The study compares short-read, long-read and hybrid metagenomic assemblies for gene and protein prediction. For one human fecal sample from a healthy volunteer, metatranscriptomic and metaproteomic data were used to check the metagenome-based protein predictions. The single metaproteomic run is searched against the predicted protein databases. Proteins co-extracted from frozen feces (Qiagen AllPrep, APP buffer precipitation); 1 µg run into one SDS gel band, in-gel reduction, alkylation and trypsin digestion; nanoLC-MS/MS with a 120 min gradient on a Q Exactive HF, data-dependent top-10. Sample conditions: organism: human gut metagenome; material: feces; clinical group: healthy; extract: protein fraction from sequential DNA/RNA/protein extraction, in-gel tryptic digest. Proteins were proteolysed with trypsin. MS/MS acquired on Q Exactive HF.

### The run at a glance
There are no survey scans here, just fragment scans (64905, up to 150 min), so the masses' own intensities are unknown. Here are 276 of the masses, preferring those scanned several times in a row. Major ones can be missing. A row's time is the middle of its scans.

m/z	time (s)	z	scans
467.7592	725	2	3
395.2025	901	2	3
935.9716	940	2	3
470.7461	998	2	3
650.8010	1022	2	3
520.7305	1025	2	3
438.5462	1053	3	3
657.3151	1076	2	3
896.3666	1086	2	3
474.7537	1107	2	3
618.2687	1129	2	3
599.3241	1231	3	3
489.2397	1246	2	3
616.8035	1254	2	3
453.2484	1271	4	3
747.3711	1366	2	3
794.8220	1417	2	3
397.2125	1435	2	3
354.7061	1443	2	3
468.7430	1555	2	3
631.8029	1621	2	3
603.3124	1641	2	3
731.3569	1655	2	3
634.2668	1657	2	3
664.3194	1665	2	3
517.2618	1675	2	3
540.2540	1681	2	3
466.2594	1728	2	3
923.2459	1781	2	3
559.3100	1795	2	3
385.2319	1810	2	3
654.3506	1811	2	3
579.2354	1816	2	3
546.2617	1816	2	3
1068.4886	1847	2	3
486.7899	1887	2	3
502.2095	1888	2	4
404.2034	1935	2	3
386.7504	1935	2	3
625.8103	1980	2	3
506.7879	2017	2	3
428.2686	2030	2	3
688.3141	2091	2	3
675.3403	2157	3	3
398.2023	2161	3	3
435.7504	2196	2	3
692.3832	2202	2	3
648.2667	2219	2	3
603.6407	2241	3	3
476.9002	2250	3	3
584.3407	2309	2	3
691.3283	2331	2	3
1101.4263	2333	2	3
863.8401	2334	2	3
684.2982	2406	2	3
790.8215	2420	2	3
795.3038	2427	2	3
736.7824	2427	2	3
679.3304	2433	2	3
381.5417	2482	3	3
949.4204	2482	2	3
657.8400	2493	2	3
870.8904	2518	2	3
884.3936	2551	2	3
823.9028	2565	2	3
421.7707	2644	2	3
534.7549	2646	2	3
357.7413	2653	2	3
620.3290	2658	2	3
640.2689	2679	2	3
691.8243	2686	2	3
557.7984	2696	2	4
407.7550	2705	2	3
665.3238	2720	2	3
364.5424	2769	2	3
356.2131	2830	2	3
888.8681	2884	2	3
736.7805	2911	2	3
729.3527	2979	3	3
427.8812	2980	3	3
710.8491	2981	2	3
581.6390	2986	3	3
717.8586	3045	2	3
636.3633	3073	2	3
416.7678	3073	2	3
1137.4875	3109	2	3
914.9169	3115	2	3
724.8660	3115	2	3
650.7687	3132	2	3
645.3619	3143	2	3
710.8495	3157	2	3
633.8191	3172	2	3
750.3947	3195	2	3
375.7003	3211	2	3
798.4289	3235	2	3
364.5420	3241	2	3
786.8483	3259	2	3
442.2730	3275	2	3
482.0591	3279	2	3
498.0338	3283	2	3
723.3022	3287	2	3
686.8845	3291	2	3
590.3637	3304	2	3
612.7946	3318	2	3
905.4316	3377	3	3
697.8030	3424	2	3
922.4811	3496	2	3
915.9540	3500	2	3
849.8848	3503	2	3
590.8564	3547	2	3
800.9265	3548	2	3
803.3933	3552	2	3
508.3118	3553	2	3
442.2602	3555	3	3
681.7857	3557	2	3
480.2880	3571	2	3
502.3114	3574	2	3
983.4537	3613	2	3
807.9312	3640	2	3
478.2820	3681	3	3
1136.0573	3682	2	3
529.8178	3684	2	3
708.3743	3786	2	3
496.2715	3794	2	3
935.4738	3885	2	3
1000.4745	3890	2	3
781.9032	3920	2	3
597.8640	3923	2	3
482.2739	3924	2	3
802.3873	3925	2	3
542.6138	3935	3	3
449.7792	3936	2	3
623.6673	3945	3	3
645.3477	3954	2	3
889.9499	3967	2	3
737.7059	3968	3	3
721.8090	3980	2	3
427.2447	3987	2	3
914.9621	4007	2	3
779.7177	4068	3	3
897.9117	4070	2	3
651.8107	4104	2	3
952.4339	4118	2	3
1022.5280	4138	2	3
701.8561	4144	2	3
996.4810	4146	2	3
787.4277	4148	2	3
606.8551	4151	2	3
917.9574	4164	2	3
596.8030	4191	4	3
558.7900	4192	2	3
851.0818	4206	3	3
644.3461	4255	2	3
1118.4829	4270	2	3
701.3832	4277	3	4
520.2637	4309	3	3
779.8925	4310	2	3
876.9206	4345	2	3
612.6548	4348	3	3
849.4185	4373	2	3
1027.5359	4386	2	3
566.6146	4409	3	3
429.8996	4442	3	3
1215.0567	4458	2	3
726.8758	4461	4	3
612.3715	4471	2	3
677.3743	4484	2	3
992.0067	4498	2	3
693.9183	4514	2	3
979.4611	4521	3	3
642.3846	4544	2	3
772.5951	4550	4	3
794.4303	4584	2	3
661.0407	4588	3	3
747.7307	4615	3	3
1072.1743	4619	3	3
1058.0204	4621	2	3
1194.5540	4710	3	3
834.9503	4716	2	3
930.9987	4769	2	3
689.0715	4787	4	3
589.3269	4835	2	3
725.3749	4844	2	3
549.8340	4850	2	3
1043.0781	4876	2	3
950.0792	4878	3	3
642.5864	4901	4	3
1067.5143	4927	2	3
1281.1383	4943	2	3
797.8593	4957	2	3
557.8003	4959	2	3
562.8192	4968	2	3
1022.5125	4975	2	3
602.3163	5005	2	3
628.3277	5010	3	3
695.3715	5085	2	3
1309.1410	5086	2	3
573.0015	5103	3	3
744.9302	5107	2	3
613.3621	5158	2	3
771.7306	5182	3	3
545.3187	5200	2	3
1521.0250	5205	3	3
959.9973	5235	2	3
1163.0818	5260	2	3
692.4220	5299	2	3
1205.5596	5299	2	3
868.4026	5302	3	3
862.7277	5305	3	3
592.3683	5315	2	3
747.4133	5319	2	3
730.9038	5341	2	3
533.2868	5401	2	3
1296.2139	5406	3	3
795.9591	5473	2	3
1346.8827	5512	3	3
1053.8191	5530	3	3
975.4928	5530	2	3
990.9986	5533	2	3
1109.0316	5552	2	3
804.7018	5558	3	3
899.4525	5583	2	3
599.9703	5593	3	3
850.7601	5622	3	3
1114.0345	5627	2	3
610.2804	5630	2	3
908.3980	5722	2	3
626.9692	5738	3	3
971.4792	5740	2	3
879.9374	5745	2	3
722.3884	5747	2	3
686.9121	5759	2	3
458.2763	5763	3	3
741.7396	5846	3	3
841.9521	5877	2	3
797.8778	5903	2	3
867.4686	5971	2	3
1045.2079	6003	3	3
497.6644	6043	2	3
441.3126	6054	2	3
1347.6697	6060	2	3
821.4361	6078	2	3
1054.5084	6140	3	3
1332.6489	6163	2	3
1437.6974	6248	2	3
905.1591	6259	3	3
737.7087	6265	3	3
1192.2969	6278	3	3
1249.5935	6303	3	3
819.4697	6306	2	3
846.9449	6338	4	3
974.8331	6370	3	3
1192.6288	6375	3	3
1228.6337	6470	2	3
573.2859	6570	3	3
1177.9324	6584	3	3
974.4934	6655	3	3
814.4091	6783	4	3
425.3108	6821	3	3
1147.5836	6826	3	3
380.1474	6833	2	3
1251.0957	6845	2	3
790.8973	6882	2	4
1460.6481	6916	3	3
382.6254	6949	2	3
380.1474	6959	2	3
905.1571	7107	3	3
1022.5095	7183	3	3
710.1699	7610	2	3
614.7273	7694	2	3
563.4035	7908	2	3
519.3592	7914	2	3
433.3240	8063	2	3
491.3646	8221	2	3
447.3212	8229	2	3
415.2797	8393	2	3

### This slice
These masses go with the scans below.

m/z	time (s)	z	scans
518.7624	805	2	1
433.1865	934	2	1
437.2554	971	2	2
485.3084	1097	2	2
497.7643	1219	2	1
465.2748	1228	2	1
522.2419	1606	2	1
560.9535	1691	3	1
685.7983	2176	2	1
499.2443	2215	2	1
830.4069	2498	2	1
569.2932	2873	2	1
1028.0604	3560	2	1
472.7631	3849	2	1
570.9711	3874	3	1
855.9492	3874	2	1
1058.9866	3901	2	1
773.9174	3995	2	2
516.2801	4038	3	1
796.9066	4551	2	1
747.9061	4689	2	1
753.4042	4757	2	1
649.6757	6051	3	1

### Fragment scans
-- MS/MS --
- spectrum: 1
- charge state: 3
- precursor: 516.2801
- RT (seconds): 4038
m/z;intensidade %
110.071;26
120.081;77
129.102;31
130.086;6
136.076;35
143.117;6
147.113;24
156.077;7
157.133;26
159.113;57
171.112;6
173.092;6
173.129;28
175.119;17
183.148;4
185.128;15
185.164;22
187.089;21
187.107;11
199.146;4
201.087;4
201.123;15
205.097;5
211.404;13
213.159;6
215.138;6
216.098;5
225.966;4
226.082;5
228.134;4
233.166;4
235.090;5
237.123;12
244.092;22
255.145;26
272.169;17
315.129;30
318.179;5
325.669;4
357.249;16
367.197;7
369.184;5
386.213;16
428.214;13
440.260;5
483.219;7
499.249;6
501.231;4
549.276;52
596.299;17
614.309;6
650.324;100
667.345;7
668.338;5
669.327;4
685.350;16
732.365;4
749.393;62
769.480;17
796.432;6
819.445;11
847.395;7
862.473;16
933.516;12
Identified fragments: 136.076 is Imm-Y | 157.133 is internal-AL-CO | 159.113 is a2 | 173.092 is internal-EA-CO | 173.129 is internal-VT-CO | 175.119 is y1 | 185.128 is internal-AL | 185.164 is internal-IV-CO | 187.107 is b2 | 201.087 is internal-EA | 201.123 is internal-VT | 213.159 is internal-IV | 216.098 is internal-NE-CO | 226.082 is internal-NE-H2O | 244.092 is internal-NE | 255.145 is y2-NH3 | 272.169 is y2 | 315.129 is internal-NEA | 325.669 is y5²⁺ | 369.184 is y3-NH3 | 386.213 is y3 | 428.214 is internal-NEAL | 483.219 is b5-H2O | 501.231 is b5 | 549.276 is y4 | 596.299 is b6-H2O | 614.309 is b6 | 650.324 is y5 | 667.345 is b7-H2O | 685.350 is b7 | 732.365 is y6-NH3 | 749.393 is y6 | 862.473 is y7 | 933.516 is y8
Best hit: SVNEALAIVTYNPR, firm

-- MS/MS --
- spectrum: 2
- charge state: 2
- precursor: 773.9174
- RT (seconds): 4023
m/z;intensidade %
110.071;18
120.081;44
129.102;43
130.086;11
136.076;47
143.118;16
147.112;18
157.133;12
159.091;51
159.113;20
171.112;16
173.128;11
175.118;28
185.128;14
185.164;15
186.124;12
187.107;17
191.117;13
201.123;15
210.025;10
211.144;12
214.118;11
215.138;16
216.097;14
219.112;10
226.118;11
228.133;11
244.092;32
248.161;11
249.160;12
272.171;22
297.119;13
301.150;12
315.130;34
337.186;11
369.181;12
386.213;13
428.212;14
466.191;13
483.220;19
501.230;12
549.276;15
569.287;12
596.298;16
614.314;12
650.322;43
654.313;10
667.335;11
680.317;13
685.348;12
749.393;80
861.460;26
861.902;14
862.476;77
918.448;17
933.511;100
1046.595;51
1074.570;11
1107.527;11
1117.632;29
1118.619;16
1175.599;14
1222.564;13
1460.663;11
Same neutral mass as scan 1, at another charge and at about the same time. The peaks in common include scan 1's y1, y2, y3, y4, y5, y6, y7 and y8.
Identified fragments: 136.076 is Imm-Y | 157.133 is internal-AL-CO | 159.113 is a2 | 173.128 is internal-VT-CO | 175.118 is y1 | 185.128 is internal-AL | 186.124 is internal-VN-CO | 187.107 is b2 | 201.123 is internal-VT | 214.118 is internal-VN | 216.097 is internal-NE-CO | 244.092 is internal-NE | 272.171 is y2 | 297.119 is internal-NEA-H2O | 301.150 is b3 | 315.130 is internal-NEA | 386.213 is y3 | 428.212 is internal-NEAL | 483.220 is b5-H2O | 501.230 is b5 | 549.276 is y4 | 596.298 is b6-H2O | 614.314 is b6 | 650.322 is y5 | 667.335 is b7-H2O | 685.348 is b7 | 749.393 is y6 | 862.476 is y7 | 933.511 is y8 | 1046.595 is y9 | 1117.632 is y10
Best hit: SVNEALAIVTYNPR, firm

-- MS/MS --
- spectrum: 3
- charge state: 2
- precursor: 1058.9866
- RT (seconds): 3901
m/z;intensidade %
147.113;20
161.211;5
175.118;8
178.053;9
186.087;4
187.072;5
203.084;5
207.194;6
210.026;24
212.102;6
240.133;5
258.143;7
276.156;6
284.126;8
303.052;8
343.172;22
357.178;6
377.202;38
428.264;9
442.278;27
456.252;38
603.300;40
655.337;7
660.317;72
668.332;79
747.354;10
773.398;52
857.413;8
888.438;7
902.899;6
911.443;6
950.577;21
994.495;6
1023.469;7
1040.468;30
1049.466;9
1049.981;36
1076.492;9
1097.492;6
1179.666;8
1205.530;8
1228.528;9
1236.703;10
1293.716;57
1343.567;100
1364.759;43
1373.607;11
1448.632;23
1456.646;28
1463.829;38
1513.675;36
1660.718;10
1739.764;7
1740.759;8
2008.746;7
Identified fragments: nothing assigned
Best hit: unknown
Seems to contain ions of: AAVQEGVVAGGGTAPINAIPAVR [z=2] - 175.118 is y1 | 442.278 is y4 | 655.337 is b7 | 950.577 is y9 | 1236.703 is y13 | 1364.759 is y15 | 1463.829 is y16

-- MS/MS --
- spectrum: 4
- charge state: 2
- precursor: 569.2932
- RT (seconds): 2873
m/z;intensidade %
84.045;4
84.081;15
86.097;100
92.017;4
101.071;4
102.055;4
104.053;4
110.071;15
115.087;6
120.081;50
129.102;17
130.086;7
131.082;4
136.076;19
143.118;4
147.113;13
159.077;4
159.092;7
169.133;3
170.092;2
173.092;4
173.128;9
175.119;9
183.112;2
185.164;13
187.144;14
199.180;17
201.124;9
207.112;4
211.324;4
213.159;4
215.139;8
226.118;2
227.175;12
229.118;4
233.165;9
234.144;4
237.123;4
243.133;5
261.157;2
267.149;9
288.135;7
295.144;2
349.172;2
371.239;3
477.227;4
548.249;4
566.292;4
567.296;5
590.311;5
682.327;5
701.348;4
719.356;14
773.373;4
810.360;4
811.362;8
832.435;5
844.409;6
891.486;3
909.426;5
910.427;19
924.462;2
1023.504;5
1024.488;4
Identified fragments: 84.045 is Imm-E-H2O | 84.081 is Imm-K-NH3 | 86.097 is Imm-L/I | 101.071 is Imm-Q | 102.055 is Imm-E | 120.081 is Imm-F | 129.102 is y1-H2O | 130.086 is y1-NH3 | 131.082 is a2 | 147.113 is y1 | 159.077 is b2 | 215.139 is internal-IE-CO | 233.165 is internal-FI-CO | 234.144 is y2 | 243.133 is internal-IE | 261.157 is internal-FI | 288.135 is b3-H2O | 349.172 is y3 | 477.227 is y4 | 590.311 is y5 | 701.348 is y6-H2O | 719.356 is y6 | 832.435 is y7
Best hit: ASFIELQDSK, firm

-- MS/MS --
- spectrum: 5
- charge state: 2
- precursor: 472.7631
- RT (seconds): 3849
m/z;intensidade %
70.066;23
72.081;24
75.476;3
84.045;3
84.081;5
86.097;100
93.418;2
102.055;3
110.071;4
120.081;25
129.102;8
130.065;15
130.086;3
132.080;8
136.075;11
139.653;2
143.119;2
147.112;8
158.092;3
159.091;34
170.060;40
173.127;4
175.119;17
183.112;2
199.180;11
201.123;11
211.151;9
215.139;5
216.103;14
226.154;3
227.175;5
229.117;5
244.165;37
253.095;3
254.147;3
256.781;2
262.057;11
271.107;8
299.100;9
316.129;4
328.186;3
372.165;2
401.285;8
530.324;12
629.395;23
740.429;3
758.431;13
Identified fragments: 72.081 is Imm-V | 84.045 is Imm-E-H2O | 86.097 is Imm-L/I | 102.055 is Imm-E | 158.092 is y1-NH3 | 159.091 is Imm-W | 175.119 is y1 | 199.180 is internal-LI-CO | 201.123 is internal-EV-CO | 227.175 is internal-LI | 229.117 is internal-EV | 316.129 is b2 | 401.285 is y3 | 530.324 is y4 | 629.395 is y5 | 740.429 is y6-H2O | 758.431 is y6
Best hit: WEVELIR, firm

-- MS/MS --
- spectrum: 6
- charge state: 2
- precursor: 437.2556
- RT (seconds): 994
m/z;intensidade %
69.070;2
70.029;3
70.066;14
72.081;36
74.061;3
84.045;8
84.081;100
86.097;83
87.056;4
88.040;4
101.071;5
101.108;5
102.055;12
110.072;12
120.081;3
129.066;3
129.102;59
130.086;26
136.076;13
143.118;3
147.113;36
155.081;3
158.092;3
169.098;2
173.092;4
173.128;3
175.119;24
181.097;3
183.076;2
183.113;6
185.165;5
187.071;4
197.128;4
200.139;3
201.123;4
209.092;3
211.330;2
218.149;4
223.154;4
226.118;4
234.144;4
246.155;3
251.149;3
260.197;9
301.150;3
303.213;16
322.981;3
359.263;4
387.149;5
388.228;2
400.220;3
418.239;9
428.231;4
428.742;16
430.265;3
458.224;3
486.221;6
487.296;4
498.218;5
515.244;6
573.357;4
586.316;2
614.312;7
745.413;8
Identified fragments: 72.081 is Imm-V | 84.081 is Imm-K-NH3 | 86.097 is Imm-L/I | 88.040 is Imm-D | 101.108 is a1 | 129.102 is y1-H2O | 130.086 is y1-NH3 | 147.113 is y1 | 169.098 is b2-NH3 | 260.197 is y2 | 301.150 is b3 | 359.263 is y3 | 387.149 is internal-GDVD | 400.220 is b4 | 428.742 is p-NH3²⁺ | 498.218 is b5-NH3 | 515.244 is b5 | 573.357 is y5 | 586.316 is a6 | 614.312 is b6 | 745.413 is y7
Best hit: KGDVDVIK, firm

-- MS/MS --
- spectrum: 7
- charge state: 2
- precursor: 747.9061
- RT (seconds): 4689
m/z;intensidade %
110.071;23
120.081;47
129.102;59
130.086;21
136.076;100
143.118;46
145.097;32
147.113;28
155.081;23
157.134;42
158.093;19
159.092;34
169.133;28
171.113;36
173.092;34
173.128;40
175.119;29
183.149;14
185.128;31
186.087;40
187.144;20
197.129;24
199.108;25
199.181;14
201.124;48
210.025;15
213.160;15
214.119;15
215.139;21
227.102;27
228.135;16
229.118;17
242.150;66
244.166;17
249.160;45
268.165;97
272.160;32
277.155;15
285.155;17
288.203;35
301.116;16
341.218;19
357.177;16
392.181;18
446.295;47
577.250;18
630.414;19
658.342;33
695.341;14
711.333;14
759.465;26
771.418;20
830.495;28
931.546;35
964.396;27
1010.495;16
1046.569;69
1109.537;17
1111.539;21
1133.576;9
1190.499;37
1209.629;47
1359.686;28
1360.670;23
Identified fragments: 129.102 is y1-H2O | 130.086 is y1-NH3 | 136.076 is Imm-Y | 145.097 is a2 | 147.113 is y1 | 155.081 is b2-H2O | 173.092 is b2 | 268.165 is b3-H2O | 272.160 is internal-AIS | 392.181 is internal-LYD | 446.295 is y4 | 630.414 is y6 | 759.465 is y7 | 830.495 is y8 | 931.546 is y9 | 1046.569 is y10 | 1209.629 is y11
Best hit: ATLYDTAEAISLVK, firm

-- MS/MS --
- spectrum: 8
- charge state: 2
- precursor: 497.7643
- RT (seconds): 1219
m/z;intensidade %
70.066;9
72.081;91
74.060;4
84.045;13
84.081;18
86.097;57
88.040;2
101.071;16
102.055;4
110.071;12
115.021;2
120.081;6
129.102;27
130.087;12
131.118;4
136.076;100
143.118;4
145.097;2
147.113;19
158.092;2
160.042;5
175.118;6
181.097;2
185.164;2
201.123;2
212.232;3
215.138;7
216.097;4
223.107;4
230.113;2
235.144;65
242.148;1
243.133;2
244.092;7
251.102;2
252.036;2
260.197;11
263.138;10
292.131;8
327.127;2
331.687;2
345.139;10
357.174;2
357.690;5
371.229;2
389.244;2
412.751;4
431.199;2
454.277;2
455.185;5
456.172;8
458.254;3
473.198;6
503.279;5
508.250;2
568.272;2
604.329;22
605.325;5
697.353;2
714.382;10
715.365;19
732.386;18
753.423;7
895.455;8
Identified fragments: 72.081 is Imm-V | 74.060 is Imm-T | 84.045 is Imm-E-H2O | 84.081 is Imm-K-NH3 | 86.097 is Imm-L/I | 101.071 is Imm-Q | 102.055 is Imm-E | 129.102 is y1-H2O | 130.087 is y1-NH3 | 136.076 is Imm-Y | 147.113 is y1 | 215.138 is internal-EI-CO | 216.097 is internal-TN | 230.113 is internal-QT | 235.144 is a2 | 243.133 is internal-EI | 244.092 is internal-NE | 260.197 is y2 | 263.138 is b2 | 292.131 is internal-YQ | 327.127 is internal-TNE-H2O | 345.139 is internal-TNE | 357.174 is internal-NEI | 357.690 is y6-H2O²⁺ | 371.229 is y3-H2O | 473.198 is internal-QTNE | 503.279 is y4 | 604.329 is y5 | 714.382 is y6-H2O | 715.365 is y6-NH3 | 732.386 is y6 | 895.455 is y7
Best hit: VYQTNEIK, firm

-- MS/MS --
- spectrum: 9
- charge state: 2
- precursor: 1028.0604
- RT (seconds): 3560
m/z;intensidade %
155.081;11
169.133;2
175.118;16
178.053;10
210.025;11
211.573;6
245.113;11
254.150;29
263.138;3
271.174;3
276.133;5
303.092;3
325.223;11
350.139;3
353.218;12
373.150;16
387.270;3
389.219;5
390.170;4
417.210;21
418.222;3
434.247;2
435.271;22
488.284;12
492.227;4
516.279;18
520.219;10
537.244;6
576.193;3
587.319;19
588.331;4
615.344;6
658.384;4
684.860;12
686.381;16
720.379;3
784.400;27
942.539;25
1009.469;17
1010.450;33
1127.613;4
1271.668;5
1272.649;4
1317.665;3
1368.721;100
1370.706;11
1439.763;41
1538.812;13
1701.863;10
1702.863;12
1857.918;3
Identified fragments: 155.081 is internal-PG | 169.133 is a2 | 175.118 is y1 | 254.150 is b3 | 263.138 is internal-VY | 271.174 is y2-NH3 | 325.223 is a4 | 353.218 is b4 | 387.270 is y3 | 417.210 is internal-PGVY | 488.284 is a5 | 516.279 is b5 | 587.319 is internal-PGVYVA | 615.344 is b6 | 684.860 is y15²⁺ | 686.381 is b7 | 720.379 is y16²⁺ | 942.539 is y10 | 1127.613 is y12 | 1271.668 is y14 | 1368.721 is y15 | 1439.763 is y16 | 1538.812 is y17 | 1701.863 is y18 | 1702.863 is y18 M+1
Best hit: VPGVYVAPGSGQPGSSGAVVIR via the M+1 peak, good

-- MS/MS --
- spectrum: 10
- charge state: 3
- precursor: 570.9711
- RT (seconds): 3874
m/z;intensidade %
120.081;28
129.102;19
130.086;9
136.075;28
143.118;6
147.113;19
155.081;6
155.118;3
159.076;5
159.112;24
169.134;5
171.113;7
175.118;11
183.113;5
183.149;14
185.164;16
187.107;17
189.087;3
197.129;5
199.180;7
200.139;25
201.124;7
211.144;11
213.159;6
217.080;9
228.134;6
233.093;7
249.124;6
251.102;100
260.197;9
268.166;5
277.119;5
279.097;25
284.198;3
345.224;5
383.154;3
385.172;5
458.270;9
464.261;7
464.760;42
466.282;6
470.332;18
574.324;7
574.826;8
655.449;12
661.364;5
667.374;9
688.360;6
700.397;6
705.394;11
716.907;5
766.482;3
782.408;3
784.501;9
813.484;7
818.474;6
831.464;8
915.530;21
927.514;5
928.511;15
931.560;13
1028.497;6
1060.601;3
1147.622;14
Identified fragments: 120.081 is Imm-F | 129.102 is y1-H2O | 130.086 is y1-NH3 | 136.075 is Imm-Y | 147.113 is y1 | 159.112 is internal-VS-CO | 183.149 is internal-PI-CO | 187.107 is internal-VS | 189.087 is internal-SE-CO | 211.144 is internal-PI | 217.080 is internal-SE | 249.124 is internal-EF-CO | 251.102 is a2 | 260.197 is y2 | 277.119 is internal-EF | 279.097 is b2 | 466.282 is y8²⁺ | 470.332 is y4 | 574.324 is y10²⁺ | 574.826 is y10²⁺ M+1 | 655.449 is y6 | 667.374 is y12²⁺ | 716.907 is y13²⁺ | 766.482 is y7-H2O | 784.501 is y7 | 931.560 is y8 | 1060.601 is y9 | 1147.622 is y10
Best hit: DYVSVSEFEGKPILK, firm

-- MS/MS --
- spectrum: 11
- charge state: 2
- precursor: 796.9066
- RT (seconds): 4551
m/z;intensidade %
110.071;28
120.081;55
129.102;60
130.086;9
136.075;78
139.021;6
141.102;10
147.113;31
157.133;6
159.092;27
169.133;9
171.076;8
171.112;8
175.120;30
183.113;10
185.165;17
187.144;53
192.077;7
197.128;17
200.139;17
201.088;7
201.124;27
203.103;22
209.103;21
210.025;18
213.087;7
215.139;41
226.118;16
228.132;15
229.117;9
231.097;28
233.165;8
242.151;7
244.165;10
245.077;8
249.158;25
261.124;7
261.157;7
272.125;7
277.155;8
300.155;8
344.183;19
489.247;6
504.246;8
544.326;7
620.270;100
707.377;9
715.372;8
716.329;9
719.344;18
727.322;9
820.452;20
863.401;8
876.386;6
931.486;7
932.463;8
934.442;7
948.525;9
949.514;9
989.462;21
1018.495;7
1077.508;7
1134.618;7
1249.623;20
Identified fragments: 136.075 is Imm-Y | 159.092 is Imm-W | 175.120 is y1 | 203.103 is a2 | 213.087 is b2-H2O | 231.097 is b2 | 344.183 is b3 | 544.326 is y4 | 707.377 is y5 | 820.452 is y6 | 931.486 is y7-NH3 | 948.525 is y7 | 1134.618 is y8 | 1249.623 is y9
Best hit: TELDWQLYQLQR, firm

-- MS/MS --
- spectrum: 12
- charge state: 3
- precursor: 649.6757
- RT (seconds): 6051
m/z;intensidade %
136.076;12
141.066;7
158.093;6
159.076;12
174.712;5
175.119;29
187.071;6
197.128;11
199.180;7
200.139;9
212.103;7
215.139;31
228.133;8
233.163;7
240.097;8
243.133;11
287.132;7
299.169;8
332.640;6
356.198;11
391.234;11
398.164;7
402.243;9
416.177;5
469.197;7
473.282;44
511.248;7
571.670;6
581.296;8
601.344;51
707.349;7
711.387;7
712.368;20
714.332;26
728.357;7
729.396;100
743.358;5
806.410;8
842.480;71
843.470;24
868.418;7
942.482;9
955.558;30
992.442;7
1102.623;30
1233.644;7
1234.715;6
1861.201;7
Identified fragments: 158.093 is y1-NH3 | 159.076 is a2 | 175.119 is y1 | 187.071 is b2 | 200.139 is internal-NI-CO | 228.133 is internal-NI | 287.132 is a3 | 299.169 is internal-ANI | 398.164 is b4-H2O | 402.243 is y3 | 416.177 is b4 | 469.197 is b5-H2O | 473.282 is y4 | 601.344 is y5 | 712.368 is y6-NH3 | 714.332 is b7 | 729.396 is y6 | 842.480 is y7 | 955.558 is y8 | 992.442 is b9 | 1102.623 is y9
Best hit: DAQTANIMFLIQQANLR, firm

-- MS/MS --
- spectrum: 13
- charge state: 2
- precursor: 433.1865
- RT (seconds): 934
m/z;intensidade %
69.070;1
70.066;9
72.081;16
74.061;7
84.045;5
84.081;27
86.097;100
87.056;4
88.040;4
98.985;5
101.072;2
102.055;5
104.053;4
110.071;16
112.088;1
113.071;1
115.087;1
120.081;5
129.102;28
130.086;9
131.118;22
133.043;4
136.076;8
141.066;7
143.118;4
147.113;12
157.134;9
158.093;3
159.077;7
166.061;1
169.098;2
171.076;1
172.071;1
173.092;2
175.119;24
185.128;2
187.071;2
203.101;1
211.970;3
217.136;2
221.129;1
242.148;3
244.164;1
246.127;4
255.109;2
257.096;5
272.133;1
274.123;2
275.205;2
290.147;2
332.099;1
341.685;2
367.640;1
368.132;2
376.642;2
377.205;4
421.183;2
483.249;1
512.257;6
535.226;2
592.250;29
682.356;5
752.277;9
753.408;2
Identified fragments: 86.097 is Imm-L/I | 87.056 is Imm-N | 88.040 is Imm-D | 104.053 is Imm-M | 112.088 is Imm-R-NH3 | 133.043 is Imm-C(cam) | 158.093 is y1-NH3 | 172.071 is internal-GN | 175.119 is y1 | 246.127 is a2 | 272.133 is y2-H2O | 274.123 is b2 | 290.147 is y2 | 332.099 is internal-C(cam)GN | 367.640 is y6-H2O²⁺ | 368.132 is y6-NH3²⁺ | 376.642 is y6²⁺ | 421.183 is y3 | 535.226 is y4 | 592.250 is y5 | 752.277 is y6
Best hit: LC(cam)GNMDR, firm

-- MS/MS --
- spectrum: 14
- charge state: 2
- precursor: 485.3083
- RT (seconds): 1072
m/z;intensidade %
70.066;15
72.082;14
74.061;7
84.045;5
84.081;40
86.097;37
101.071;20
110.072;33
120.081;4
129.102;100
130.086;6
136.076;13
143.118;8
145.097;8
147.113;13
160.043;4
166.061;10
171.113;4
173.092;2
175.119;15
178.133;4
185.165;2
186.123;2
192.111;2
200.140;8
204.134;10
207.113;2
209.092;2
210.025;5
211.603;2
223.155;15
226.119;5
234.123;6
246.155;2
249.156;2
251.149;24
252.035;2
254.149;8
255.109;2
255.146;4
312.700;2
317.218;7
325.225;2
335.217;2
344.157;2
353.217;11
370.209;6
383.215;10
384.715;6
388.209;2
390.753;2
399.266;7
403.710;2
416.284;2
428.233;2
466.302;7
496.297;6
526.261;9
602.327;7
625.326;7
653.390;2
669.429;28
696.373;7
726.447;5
Identified fragments: 70.066 is Imm-P | 72.082 is Imm-V | 74.061 is a1 | 84.081 is Imm-K-NH3 | 86.097 is Imm-L/I | 129.102 is y1-H2O | 130.086 is y1-NH3 | 145.097 is a2 | 147.113 is y1 | 173.092 is b2 | 186.123 is y2-H2O | 204.134 is y2 | 254.149 is internal-PGV | 317.218 is y3 | 335.217 is y7²⁺ | 353.217 is internal-PGVV | 390.753 is y8-NH3²⁺ | 399.266 is y8²⁺ | 416.284 is y4 | 466.302 is internal-PGVVI | 669.429 is y7
Best hit: TAKPGVVIGK, firm

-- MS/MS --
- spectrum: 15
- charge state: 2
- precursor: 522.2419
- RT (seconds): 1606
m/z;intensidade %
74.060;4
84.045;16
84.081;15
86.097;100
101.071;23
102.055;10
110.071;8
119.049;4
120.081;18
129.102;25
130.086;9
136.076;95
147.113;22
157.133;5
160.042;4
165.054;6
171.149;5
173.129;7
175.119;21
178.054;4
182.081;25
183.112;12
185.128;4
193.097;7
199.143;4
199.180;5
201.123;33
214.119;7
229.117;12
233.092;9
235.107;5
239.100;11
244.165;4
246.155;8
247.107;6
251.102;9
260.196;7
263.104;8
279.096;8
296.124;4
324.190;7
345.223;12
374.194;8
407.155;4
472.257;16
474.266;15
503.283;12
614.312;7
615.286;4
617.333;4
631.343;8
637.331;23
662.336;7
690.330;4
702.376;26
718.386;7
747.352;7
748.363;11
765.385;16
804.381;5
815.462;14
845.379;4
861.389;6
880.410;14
Identified fragments: 84.045 is Imm-E-H2O | 101.071 is Imm-Q | 102.055 is Imm-E | 136.076 is Imm-Y | 175.119 is y1 | 246.155 is y2 | 251.102 is a2 | 279.096 is b2 | 345.223 is y3 | 374.194 is y6-H2O²⁺ | 407.155 is b3 | 474.266 is y4 | 637.331 is y5 | 748.363 is y6-NH3 | 765.385 is y6 | 880.410 is y7
Best hit: YDQYEVAR, firm

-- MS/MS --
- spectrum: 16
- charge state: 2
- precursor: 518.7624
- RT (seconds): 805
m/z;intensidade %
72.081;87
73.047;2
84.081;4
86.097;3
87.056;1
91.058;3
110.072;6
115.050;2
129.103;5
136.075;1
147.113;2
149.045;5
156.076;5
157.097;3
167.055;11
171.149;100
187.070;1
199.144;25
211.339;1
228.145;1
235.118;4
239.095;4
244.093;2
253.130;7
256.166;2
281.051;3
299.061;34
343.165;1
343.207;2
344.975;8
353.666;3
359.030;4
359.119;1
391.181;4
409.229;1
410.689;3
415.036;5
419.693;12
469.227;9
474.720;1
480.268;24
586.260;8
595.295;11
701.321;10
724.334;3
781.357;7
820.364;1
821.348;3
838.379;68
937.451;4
Identified fragments: 72.081 is Imm-V | 87.056 is internal-GG-CO | 110.072 is Imm-H | 115.050 is internal-GG | 129.103 is internal-VG-CO | 156.076 is y1 | 157.097 is internal-VG | 171.149 is a2 | 187.070 is internal-GE | 199.144 is b2 | 228.145 is internal-AR | 235.118 is y2-H2O | 244.093 is internal-GGE | 253.130 is y2 | 256.166 is b3 | 353.666 is y6-H2O²⁺ | 359.119 is internal-GGED | 391.181 is y7²⁺ | 409.229 is y3 | 410.689 is y8-H2O²⁺ | 419.693 is y8²⁺ | 469.227 is y9²⁺ | 480.268 is y4 | 595.295 is y5 | 724.334 is y6 | 781.357 is y7 | 820.364 is y8-H2O | 821.348 is y8-NH3 | 838.379 is y8 | 937.451 is y9
Best hit: VVGGEDARPH, firm

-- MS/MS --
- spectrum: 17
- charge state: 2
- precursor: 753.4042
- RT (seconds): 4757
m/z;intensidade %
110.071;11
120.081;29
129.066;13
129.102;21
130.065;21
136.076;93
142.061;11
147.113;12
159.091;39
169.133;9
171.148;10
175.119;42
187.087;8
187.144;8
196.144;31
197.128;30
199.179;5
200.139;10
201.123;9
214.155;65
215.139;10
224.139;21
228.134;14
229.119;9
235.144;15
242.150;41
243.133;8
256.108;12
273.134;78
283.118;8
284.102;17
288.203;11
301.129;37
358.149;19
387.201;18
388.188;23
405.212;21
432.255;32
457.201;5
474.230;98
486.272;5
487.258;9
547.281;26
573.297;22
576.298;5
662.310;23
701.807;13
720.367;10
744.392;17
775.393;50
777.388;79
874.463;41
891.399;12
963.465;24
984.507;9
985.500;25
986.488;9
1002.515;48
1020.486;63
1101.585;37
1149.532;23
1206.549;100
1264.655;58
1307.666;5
Identified fragments: 136.076 is Imm-Y | 175.119 is y1 | 200.139 is internal-VQ-CO | 201.123 is internal-LS | 214.155 is a2 | 224.139 is b2-H2O | 228.134 is internal-VQ | 229.119 is internal-ID | 242.150 is b2 | 387.201 is b3-H2O | 388.188 is b3-NH3 | 405.212 is b3 | 432.255 is y4 | 486.272 is b4-H2O | 487.258 is b4-NH3 | 547.281 is y5 | 662.310 is y6 | 744.392 is p-H2O²⁺ | 775.393 is y7 | 874.463 is y8 | 984.507 is y9-H2O | 985.500 is y9-NH3 | 1002.515 is y9 | 1101.585 is y10 | 1264.655 is y11
Best hit: QIYVQVIDDLSGR, firm
Probably mixed in: NWGEGWGFVPSDR [z=2] - 301.129 is b2 | 358.149 is b3 | 474.230 is y4 | 573.297 is y5 | 720.367 is y6 | 777.388 is y7 | 963.465 is y8 | 1020.486 is y9 | 1149.532 is y10 | 1206.549 is y11

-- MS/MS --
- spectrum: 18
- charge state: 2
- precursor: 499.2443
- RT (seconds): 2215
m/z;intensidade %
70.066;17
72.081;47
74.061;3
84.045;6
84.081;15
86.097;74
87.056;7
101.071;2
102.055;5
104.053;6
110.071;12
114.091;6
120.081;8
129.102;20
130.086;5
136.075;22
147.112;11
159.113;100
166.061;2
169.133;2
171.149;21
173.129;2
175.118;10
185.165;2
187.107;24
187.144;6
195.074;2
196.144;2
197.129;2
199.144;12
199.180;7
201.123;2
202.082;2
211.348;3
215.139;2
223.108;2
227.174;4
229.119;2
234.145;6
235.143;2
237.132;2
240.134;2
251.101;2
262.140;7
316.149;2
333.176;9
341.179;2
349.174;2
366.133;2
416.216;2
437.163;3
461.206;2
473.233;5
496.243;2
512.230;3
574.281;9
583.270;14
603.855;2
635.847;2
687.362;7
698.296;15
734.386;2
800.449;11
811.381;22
Identified fragments: 72.081 is Imm-V | 84.081 is Imm-K-NH3 | 86.097 is Imm-L/I | 129.102 is y1-H2O | 130.086 is y1-NH3 | 136.075 is Imm-Y | 147.112 is y1 | 159.113 is a2 | 187.107 is b2 | 201.123 is internal-LD-CO | 223.108 is internal-SY-CO | 229.119 is internal-LD | 251.101 is internal-SY | 262.140 is y2 | 316.149 is y3-NH3 | 333.176 is y3 | 437.163 is internal-DSYA | 496.243 is y4 | 583.270 is y5 | 698.296 is y6 | 811.381 is y7
Best hit: SVLDSYADK, firm

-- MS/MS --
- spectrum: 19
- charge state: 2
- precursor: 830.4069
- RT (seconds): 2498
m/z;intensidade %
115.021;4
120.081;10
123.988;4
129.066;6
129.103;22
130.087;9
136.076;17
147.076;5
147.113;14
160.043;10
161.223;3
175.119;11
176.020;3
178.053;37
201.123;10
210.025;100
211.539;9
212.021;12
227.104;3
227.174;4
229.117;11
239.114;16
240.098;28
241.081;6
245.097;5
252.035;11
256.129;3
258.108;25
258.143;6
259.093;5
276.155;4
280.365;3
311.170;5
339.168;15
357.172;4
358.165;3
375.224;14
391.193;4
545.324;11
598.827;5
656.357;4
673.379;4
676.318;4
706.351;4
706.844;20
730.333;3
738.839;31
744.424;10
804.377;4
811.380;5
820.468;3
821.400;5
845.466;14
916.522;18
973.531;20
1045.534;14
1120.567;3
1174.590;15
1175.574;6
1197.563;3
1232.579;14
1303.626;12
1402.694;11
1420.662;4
Identified fragments: nothing assigned
Best hit: no confident match

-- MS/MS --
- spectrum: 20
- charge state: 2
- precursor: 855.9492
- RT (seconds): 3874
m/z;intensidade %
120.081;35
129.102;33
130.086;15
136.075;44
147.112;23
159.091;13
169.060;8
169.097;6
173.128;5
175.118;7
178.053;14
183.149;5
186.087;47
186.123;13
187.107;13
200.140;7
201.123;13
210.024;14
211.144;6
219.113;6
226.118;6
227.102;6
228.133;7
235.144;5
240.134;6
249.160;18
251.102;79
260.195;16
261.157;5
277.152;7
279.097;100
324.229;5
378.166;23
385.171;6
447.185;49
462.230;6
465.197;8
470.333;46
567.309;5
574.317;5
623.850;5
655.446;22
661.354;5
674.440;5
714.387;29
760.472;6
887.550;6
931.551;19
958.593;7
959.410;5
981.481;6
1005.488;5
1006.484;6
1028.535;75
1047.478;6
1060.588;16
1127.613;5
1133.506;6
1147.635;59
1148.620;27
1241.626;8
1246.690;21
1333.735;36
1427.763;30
The same neutral mass as scan 10, at another charge and at about the same time. Shared peaks include scan 10's y1, y2, y4, y6, y8, y9, y10 and y10²⁺.
Identified fragments: 120.081 is Imm-F | 129.102 is y1-H2O | 130.086 is y1-NH3 | 136.075 is Imm-Y | 147.112 is y1 | 169.097 is internal-VS-H2O | 183.149 is internal-PI-CO | 186.123 is internal-GK | 187.107 is internal-VS | 211.144 is internal-PI | 251.102 is a2 | 260.195 is y2 | 279.097 is b2 | 324.229 is internal-PIL | 378.166 is b3 | 447.185 is b4-H2O | 462.230 is internal-FEGK | 465.197 is b4 | 470.333 is y4 | 574.317 is y10²⁺ | 623.850 is y11²⁺ | 655.446 is y6 | 931.551 is y8 | 1060.588 is y9 | 1147.635 is y10 | 1246.690 is y11 | 1333.735 is y12
Best hit: DYVSVSEFEGKPILK, firm

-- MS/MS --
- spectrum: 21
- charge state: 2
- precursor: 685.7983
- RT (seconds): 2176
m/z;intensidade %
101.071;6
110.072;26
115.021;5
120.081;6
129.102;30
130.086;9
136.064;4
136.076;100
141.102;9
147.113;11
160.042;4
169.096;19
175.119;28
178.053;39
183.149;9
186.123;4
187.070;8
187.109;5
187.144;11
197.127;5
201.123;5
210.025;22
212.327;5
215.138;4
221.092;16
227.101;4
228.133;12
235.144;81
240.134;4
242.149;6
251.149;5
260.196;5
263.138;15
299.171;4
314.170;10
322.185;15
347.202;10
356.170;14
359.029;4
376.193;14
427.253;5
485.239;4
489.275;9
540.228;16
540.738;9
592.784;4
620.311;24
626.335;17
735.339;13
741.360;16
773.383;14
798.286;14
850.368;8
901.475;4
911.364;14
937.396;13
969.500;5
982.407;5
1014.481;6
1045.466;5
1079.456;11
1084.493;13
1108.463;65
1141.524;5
Identified fragments: 136.076 is Imm-Y | 175.119 is y1 | 235.144 is a2 | 263.138 is b2 | 347.202 is y3 | 620.311 is y5 | 735.339 is y6 | 850.368 is y7 | 937.396 is y8 | 1108.463 is y10
Best hit: YVGNSDDSWATR, good

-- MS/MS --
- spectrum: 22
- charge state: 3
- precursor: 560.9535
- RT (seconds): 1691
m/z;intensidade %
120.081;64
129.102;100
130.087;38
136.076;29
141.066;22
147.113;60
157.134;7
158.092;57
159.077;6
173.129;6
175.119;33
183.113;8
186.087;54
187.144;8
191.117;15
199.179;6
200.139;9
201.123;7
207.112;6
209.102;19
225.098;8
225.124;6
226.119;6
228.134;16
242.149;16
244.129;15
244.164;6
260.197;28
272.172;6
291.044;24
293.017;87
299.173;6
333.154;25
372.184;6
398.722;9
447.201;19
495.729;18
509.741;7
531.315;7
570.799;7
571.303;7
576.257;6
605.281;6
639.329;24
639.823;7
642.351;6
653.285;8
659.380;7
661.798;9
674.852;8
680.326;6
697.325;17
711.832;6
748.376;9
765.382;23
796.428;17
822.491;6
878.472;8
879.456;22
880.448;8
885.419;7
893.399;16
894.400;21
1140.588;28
Identified fragments: 120.081 is Imm-F | 129.102 is y1-H2O | 130.087 is y1-NH3 | 147.113 is y1 | 158.092 is a2 | 186.087 is b2 | 209.102 is internal-AH | 225.098 is internal-HS | 260.197 is y2 | 333.154 is b3 | 398.722 is y7²⁺ | 531.315 is y5 | 570.799 is y11²⁺ | 571.303 is y11²⁺ M+1 | 639.329 is y12²⁺ | 642.351 is y6-NH3 | 653.285 is b13-NH3²⁺ | 659.380 is y6 | 661.798 is b13²⁺ | 674.852 is y13²⁺ | 748.376 is y14²⁺ | 796.428 is y7 | 885.419 is b9 | 1140.588 is y11
Best hit: NAFAHSSGIHQDGVLK, firm

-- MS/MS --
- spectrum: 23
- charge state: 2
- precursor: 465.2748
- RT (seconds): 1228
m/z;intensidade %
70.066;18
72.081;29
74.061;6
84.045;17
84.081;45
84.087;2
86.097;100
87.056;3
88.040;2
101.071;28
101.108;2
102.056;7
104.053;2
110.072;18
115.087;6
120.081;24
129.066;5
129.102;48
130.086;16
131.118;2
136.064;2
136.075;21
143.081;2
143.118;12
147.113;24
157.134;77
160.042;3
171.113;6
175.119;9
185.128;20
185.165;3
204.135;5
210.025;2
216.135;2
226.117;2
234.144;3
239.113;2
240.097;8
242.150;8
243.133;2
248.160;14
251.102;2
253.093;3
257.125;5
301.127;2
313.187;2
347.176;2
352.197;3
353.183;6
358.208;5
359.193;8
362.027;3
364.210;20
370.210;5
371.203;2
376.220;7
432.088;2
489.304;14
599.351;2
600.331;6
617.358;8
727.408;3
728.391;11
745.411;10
Identified fragments: 74.061 is Imm-T | 84.045 is Imm-Q-NH3 | 84.081 is Imm-K-NH3 | 86.097 is Imm-L/I | 101.071 is Imm-Q | 101.108 is Imm-K | 129.102 is y1-H2O | 130.086 is y1-NH3 | 147.113 is y1 | 157.134 is a2 | 185.128 is b2 | 242.150 is internal-LQ | 248.160 is y2 | 257.125 is internal-QQ | 313.187 is b3 | 358.208 is y3-H2O | 359.193 is y3-NH3 | 364.210 is y6-H2O²⁺ | 370.210 is internal-LQQ | 376.220 is y3 | 489.304 is y4 | 599.351 is y5-H2O | 600.331 is y5-NH3 | 617.358 is y5 | 727.408 is y6-H2O | 728.391 is y6-NH3
Best hit: ALQQLQTK, firm

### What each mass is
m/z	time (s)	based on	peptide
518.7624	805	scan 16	VVGGEDARPH
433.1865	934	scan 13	LC(cam)GNMDR
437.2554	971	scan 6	KGDVDVIK
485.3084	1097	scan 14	TAKPGVVIGK
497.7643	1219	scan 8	VYQTNEIK
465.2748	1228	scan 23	ALQQLQTK
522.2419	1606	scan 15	YDQYEVAR
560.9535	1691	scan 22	NAFAHSSGIHQDGVLK
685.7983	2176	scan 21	YVGNSDDSWATR
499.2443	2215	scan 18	SVLDSYADK
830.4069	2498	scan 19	unknown
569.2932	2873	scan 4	ASFIELQDSK
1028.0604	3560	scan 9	VPGVYVAPGSGQPGSSGAVVIR via the M+1 peak
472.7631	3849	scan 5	WEVELIR
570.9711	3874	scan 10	DYVSVSEFEGKPILK
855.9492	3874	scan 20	DYVSVSEFEGKPILK
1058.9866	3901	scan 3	unknown
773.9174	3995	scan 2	SVNEALAIVTYNPR
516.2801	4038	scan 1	SVNEALAIVTYNPR
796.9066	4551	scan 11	TELDWQLYQLQR
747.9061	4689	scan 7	ATLYDTAEAISLVK
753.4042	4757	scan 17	QIYVQVIDDLSGR
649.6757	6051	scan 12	DAQTANIMFLIQQANLR